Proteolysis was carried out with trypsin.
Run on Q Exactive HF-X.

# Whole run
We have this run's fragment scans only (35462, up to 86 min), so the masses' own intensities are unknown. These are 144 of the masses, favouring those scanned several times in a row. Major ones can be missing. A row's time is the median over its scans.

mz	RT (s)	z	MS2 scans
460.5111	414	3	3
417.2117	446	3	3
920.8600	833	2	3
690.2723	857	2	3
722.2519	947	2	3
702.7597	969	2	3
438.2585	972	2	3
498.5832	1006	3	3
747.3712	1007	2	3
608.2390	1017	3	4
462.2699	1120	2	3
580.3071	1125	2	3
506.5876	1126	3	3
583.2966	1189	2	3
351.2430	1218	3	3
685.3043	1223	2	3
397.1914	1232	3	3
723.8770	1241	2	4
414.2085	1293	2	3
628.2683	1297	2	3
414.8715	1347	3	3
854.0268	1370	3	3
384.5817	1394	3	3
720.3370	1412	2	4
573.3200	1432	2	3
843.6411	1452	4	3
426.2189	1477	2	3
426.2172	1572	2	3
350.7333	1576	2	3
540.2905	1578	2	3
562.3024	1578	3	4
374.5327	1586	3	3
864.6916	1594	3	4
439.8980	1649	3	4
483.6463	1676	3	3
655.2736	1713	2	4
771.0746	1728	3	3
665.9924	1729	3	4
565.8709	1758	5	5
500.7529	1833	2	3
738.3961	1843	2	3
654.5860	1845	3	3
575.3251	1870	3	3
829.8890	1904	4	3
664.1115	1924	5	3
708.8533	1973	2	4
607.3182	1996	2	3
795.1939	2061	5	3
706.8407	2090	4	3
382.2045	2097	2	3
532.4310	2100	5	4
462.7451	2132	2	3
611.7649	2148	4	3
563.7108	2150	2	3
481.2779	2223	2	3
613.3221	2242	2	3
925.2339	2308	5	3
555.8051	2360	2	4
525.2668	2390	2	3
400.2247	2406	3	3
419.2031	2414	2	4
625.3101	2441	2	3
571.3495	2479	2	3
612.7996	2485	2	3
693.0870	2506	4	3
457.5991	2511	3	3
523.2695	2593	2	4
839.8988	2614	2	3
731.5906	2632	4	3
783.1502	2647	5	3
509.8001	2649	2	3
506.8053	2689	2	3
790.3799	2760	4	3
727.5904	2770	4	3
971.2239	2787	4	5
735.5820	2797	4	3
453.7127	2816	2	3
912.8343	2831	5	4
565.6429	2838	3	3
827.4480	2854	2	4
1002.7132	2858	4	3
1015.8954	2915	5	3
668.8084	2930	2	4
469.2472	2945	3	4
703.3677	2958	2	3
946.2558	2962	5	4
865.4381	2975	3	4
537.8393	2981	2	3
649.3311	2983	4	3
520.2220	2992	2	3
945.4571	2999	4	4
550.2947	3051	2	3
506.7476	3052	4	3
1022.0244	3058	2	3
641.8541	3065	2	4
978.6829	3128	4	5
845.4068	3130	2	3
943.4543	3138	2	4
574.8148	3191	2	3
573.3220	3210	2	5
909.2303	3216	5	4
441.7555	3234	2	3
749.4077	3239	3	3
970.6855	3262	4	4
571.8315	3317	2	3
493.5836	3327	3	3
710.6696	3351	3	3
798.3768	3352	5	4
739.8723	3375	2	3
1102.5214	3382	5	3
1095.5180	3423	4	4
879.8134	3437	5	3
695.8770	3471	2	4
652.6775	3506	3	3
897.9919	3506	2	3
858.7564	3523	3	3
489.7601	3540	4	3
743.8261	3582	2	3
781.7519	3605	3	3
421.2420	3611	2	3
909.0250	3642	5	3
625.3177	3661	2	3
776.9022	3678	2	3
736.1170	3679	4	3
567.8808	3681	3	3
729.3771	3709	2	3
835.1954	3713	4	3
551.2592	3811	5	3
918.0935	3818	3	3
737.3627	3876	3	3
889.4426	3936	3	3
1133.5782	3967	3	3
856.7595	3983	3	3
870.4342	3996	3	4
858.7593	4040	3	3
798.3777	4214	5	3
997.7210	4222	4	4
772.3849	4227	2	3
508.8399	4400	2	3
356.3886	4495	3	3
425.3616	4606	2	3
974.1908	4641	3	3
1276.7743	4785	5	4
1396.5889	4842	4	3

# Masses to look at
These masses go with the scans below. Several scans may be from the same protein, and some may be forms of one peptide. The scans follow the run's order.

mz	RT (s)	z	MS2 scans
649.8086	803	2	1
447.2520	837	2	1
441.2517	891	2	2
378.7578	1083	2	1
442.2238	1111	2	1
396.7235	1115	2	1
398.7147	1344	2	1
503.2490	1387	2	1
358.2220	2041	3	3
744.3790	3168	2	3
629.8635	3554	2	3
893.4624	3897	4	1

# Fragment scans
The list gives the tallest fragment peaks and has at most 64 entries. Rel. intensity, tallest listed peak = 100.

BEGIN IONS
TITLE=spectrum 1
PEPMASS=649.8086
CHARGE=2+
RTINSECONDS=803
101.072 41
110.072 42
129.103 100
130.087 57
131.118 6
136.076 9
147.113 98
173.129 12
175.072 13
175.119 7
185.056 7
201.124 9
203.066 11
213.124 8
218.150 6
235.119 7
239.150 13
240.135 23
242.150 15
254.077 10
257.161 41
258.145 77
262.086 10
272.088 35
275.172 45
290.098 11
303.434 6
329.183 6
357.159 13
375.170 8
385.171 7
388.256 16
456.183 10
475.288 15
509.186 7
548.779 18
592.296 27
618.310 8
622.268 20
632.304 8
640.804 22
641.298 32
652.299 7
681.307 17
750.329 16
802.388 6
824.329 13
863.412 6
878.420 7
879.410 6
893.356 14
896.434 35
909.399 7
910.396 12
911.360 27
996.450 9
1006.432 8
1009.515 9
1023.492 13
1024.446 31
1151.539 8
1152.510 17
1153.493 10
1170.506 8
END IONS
Ranking:
1. EVSTYTDDLQK (35%)
Fragment matches: 129.103: y_1-H2O, 147.113: y_1, 258.145: y_2-NH3, 130.087: y_1-NH3, 275.172: y_2, 257.161: y_2-H2O, 101.072: immonium Q, 641.298: parent-NH3²⁺, 1024.446: b_9, 911.360: b_8, 640.804: parent-H2O²⁺, 681.307: b_6, 1152.510: b_10, 388.256: y_3, 242.150: internal LQ, 893.356: b_8-H2O, 201.124: a_2, 136.076: immonium Y, 996.450: a_9, 1006.432: b_9-H2O, 618.310: y_5

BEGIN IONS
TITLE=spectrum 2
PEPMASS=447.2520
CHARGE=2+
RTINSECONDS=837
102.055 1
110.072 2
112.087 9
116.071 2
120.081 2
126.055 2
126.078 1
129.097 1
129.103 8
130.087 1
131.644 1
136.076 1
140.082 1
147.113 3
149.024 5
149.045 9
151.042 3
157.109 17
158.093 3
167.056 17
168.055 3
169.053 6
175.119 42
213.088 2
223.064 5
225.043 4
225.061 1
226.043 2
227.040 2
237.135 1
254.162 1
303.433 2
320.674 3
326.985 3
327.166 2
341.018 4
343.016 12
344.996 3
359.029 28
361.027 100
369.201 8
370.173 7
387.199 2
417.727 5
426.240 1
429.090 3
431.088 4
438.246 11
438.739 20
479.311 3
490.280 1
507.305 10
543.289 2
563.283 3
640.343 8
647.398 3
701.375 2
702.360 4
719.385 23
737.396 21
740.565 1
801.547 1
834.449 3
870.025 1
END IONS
Ranking:
1. RPPGVPDR (98%)
Fragment matches: 175.119: y_1, 719.385: b_7, 737.396: y_7, 438.739: parent-NH3²⁺, 157.109: y_1-H2O, 438.246: parent-H2O²⁺, 507.305: b_5, 112.087: immonium R-NH3, 369.201: y_7²⁺, 640.343: y_6, 370.173: y_3-NH3, 702.360: b_7-NH3, 158.093: y_1-NH3, 479.311: a_5, 320.674: y_6²⁺, 563.283: internal PPGVPD, 701.375: b_7-H2O, 543.289: y_5, 387.199: y_3, 237.135: b_2-NH3, 490.280: b_5-NH3, 254.162: b_2

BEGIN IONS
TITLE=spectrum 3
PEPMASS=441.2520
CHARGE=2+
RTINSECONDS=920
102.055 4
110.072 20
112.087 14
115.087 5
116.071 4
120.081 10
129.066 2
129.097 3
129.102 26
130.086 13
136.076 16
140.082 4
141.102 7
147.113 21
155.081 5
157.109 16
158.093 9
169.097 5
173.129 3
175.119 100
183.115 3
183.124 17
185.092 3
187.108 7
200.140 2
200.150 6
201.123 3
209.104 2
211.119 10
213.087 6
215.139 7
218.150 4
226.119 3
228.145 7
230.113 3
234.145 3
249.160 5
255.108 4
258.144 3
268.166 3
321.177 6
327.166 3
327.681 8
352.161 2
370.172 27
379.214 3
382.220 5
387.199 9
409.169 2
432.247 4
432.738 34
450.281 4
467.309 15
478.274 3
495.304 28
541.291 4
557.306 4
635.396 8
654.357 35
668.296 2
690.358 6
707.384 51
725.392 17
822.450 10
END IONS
Ranking:
1. RAPGIPDR (99%)
Fragment matches: 175.119: y_1, 707.384: b_7, 654.357: y_6, 432.738: parent-NH3²⁺, 495.304: b_5, 370.172: y_3-NH3, 725.392: y_7, 157.109: y_1-H2O, 467.309: a_5, 112.087: immonium R-NH3, 211.119: b_2-NH3, 387.199: y_3, 158.093: y_1-NH3, 327.681: y_6²⁺, 141.102: internal AP-CO, 228.145: b_2, 200.150: a_2, 213.087: internal PD, 690.358: b_7-NH3, 382.220: b_4, 155.081: internal PG, 169.097: internal AP, 432.247: parent-H2O²⁺, 557.306: y_5, 185.092: internal PD-CO, 478.274: b_5-NH3, 226.119: internal APG, 268.166: internal PGI

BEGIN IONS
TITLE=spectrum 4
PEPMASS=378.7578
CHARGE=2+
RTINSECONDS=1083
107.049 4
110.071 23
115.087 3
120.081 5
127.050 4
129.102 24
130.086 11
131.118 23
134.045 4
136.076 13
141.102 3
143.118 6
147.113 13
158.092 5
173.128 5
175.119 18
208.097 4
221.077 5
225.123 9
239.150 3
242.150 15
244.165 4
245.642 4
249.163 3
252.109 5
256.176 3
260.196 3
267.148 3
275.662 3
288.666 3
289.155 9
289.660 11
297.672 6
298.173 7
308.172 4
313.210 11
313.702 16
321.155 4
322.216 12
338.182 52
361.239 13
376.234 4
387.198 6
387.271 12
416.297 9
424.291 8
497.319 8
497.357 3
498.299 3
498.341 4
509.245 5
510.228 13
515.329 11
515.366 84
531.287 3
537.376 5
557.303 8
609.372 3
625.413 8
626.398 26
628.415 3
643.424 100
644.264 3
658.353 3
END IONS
Ranking:
1. GALVRLK (85%)
Protein: Transforming growth factor-beta-induced protein ig-h3 (TGFBI, Q15582)
Fragment matches: 515.366: y_4, 129.102: y_1-H2O, 242.150: b_3, 147.113: y_1, 130.086: y_1-NH3, 416.297: y_3, 497.319: b_5, 498.341: y_4-NH3, 249.163: b_5²⁺, 497.357: y_4-H2O, 260.196: y_2

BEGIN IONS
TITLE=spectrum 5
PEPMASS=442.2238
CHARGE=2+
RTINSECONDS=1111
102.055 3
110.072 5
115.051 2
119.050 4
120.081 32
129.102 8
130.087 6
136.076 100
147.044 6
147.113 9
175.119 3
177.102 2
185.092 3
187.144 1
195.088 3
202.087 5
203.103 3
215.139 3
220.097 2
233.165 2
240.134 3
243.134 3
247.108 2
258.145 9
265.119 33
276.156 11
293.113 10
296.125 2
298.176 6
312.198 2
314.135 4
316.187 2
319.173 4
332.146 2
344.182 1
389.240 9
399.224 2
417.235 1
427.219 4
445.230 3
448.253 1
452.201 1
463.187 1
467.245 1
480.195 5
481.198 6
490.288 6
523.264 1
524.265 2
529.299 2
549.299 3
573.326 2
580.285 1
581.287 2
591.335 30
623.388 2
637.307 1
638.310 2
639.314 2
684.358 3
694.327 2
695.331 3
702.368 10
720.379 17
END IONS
Ranking:
1. YTETLEK (99%)
Fragment matches: 136.076: immonium Y, 265.119: b_2, 720.379: y_6, 276.156: y_2, 702.368: y_6-H2O, 147.113: y_1, 258.145: y_2-H2O, 389.240: y_3, 129.102: y_1-H2O, 490.288: y_4, 130.087: y_1-NH3, 314.135: internal TET-H2O, 243.134: internal LE, 102.055: immonium E, 445.230: internal TETL, 215.139: internal TL, 332.146: internal TET, 247.108: b_2-H2O, 187.144: internal TL-CO, 344.182: internal ETL
Probably co-isolated: HGGGGGGFGGGGFGSR, charge 3, m/z 440.87; its peaks: 175.119: y_1, 195.088: b_2, 319.173: y_3, 480.195: b_7, 523.264: y_5, 580.285: y_6, 637.307: y_7, 694.327: y_8

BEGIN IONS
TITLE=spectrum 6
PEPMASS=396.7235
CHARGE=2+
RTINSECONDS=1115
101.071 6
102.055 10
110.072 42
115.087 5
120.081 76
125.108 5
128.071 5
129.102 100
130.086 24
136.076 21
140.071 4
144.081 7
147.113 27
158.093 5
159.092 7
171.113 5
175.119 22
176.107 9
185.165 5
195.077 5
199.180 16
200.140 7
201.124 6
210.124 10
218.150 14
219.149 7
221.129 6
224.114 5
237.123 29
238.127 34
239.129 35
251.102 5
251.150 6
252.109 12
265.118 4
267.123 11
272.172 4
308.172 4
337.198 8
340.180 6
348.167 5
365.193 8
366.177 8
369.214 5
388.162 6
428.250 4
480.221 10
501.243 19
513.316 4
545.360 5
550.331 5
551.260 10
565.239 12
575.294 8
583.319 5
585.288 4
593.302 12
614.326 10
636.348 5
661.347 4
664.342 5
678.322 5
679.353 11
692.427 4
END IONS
Ranking:
1. KAKC(+57.02)SAK (85%)
Fragment matches: 129.102: y_1-H2O, 147.113: y_1, 130.086: y_1-NH3, 218.150: y_2, 593.302: y_5, 575.294: b_5, 200.140: b_2, 201.124: y_2-NH3, 664.342: y_6

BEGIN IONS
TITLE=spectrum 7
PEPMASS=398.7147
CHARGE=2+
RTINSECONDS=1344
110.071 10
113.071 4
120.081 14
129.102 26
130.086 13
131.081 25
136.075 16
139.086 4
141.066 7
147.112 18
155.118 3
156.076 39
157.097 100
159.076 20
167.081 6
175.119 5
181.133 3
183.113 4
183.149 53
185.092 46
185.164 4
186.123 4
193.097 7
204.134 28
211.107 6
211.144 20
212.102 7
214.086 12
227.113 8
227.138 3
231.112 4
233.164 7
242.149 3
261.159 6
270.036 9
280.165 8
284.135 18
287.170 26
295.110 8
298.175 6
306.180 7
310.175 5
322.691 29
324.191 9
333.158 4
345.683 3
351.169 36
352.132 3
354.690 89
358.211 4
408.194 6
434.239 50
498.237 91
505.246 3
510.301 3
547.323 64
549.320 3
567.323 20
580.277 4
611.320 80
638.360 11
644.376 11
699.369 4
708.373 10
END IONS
Ranking:
1. TNATVYK (30%)
Fragment matches: 129.102: y_1-H2O, 147.112: y_1, 136.075: immonium Y, 130.086: y_1-NH3, 310.175: y_2, 510.301: y_4

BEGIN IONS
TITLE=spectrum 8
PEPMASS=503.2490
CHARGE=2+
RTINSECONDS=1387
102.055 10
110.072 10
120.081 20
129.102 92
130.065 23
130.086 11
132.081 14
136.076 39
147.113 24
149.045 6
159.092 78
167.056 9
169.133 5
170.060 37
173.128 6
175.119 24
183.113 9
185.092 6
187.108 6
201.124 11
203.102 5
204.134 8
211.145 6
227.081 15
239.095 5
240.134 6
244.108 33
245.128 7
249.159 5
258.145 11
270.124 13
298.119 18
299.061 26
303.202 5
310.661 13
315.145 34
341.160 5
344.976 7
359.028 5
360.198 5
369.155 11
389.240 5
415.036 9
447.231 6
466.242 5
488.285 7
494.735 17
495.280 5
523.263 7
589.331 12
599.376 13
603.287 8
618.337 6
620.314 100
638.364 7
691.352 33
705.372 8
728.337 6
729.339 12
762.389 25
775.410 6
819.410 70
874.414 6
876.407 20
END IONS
Ranking:
1. WGAAPYQGR (99%)
Fragment matches: 620.314: y_5, 159.092: immonium W, 819.410: y_8, 136.076: immonium Y, 315.145: b_3, 244.108: b_2, 691.352: y_6, 762.389: y_7, 175.119: y_1, 494.735: parent-NH3²⁺, 310.661: y_5²⁺, 603.287: y_5-NH3, 523.263: y_4, 240.134: internal AAP, 360.198: y_3

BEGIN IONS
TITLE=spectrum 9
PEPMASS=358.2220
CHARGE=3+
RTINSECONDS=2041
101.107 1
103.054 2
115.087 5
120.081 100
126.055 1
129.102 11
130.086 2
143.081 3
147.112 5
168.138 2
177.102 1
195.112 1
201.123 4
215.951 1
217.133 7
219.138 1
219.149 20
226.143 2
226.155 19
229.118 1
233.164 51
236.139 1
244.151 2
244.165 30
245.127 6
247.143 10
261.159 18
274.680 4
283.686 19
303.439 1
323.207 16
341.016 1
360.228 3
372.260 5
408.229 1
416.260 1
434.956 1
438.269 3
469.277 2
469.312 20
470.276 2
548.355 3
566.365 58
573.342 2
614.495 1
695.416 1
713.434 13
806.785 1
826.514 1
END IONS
Ranking:
1. VFIFPPKPK (50%)
2. VFLFPPKPK (50%)
I/L variants: identical fragment masses.
Protein: Immunoglobulin gamma-1 heavy chain (P0DOX5) (or a close relative)
Fragment matches (top candidate): 120.081: immonium F, 566.365: y_5, 233.164: internal FI-CO, 244.165: y_2, 219.149: a_2, 469.312: y_4, 226.155: y_2-H2O, 283.686: y_5²⁺, 261.159: internal FI, 323.207: internal PPK, 713.434: y_6, 129.102: y_1-H2O, 247.143: b_2, 217.133: internal FP-CO, 245.127: internal FP, 147.112: y_1, 372.260: y_3, 360.228: b_3, 130.086: y_1-NH3, 470.276: internal FPPK, 826.514: y_7, 195.112: internal PP, 408.229: internal FIF, 101.107: immonium K

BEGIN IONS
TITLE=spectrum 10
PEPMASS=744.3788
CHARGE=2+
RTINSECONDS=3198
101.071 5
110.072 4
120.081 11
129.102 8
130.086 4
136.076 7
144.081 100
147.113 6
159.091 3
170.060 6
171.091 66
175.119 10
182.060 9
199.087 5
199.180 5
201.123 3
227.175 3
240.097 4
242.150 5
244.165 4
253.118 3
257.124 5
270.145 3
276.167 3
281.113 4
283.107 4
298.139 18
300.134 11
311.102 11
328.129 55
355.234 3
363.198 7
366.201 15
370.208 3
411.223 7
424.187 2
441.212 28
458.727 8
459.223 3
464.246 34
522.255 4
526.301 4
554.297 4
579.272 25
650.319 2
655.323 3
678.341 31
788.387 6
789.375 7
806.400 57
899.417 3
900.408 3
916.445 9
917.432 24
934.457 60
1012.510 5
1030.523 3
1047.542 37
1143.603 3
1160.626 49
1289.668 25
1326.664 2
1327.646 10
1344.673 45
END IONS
Ranking: not identified

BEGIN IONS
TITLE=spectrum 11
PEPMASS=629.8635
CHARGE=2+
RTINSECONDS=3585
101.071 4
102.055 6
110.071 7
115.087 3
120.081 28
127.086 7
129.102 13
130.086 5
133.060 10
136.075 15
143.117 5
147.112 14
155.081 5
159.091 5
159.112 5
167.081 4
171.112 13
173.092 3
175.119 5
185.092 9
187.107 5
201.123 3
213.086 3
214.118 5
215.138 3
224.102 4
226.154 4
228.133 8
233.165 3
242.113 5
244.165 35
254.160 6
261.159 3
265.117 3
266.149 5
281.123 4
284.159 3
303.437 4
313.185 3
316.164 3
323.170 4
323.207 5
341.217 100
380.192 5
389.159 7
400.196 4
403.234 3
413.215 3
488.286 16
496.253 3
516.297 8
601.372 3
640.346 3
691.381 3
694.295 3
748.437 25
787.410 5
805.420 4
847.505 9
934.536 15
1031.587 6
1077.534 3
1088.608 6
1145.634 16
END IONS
Ranking:
1. LGGLLFPASDLR (99%)
Fragment matches: 341.217: b_4, 120.081: immonium F, 1145.634: y_11, 171.112: b_2, 228.133: b_3, 516.297: y_9²⁺, 1088.608: y_10, 1031.587: y_9, 323.207: b_4-H2O, 787.410: y_7-H2O, 143.117: a_2, 175.119: y_1, 805.420: y_7, 316.164: internal FPA, 233.165: internal LF-CO, 640.346: y_6-H2O, 261.159: internal LF, 601.372: b_6, 403.234: y_3

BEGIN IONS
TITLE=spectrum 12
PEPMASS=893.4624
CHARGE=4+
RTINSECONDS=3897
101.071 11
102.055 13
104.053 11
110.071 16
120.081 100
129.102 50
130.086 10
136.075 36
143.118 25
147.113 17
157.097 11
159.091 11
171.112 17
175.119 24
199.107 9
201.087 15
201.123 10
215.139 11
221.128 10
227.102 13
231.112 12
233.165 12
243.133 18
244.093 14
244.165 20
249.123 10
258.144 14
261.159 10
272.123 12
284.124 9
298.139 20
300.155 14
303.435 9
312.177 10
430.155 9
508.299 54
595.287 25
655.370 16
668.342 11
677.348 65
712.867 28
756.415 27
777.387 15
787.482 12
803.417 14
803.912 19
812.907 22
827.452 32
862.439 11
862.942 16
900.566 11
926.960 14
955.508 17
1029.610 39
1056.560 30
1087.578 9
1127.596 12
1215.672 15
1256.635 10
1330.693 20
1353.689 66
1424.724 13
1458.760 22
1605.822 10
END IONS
Ranking:
1. GVTFLLRLEGEDQFLEVAEAPEATQATFPVHR (99%)
Fragment matches: 120.081: immonium F, 1353.689: y_12, 677.348: y_12²⁺, 508.299: y_4, 129.102: a_2, 1029.610: b_9, 827.452: y_7, 1056.560: y_9, 712.867: y_13²⁺, 756.415: y_6, 143.118: internal VA-CO, 175.119: y_1, 812.907: y_15²⁺, 1458.760: b_13, 1330.693: b_12, 298.139: internal EAP, 803.912: b_14²⁺ iso1, 243.133: internal LE, 955.508: y_8, 171.112: internal VA, 110.071: immonium H, 655.370: y_5, 862.942: y_16²⁺ iso1, 201.087: internal AE, 777.387: y_14²⁺, 1215.672: b_11, 244.093: internal DQ, 258.144: b_3, 300.155: internal LEG, 803.417: b_14²⁺, 926.960: y_17²⁺, 227.102: internal PE, 102.055: immonium E, 1424.724: y_13, 787.482: b_7, 1127.596: y_10, 231.112: internal TF-H2O, 233.165: internal FL-CO, 272.123: internal AEA, 157.097: b_2, 101.071: immonium Q, 215.139: internal LE-CO, 668.342: y_12-H2O²⁺, 862.439: y_16²⁺, 900.566: b_8, 201.123: internal VT, 249.123: internal TF, 312.177: y_2, 1256.635: y_11, 261.159: internal FL, 221.128: internal TF-CO, 1605.822: b_14, 199.107: internal PE-CO, 430.155: internal GEDQ

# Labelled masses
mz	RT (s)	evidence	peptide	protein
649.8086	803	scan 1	EVSTYTDDLQK (only a guess)	-
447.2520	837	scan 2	RPPGVPDR	-
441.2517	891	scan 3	RAPGIPDR	-
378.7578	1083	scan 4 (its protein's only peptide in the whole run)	GALVRLK	TGFBI (rests on one peptide)
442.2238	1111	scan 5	YTETLEK	-
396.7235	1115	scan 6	KAKC(+57.02)SAK	-
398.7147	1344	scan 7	TNATVYK (only a guess)	-
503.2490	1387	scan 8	WGAAPYQGR	-
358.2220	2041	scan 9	VFIFPPKPK (I or L uncertain)	Immunoglobulin gamma-1 heavy chain (P0DOX5) (or a close relative)
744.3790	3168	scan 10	unassigned	-
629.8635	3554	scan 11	LGGLLFPASDLR	-
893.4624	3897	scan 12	GVTFLLRLEGEDQFLEVAEAPEATQATFPVHR	-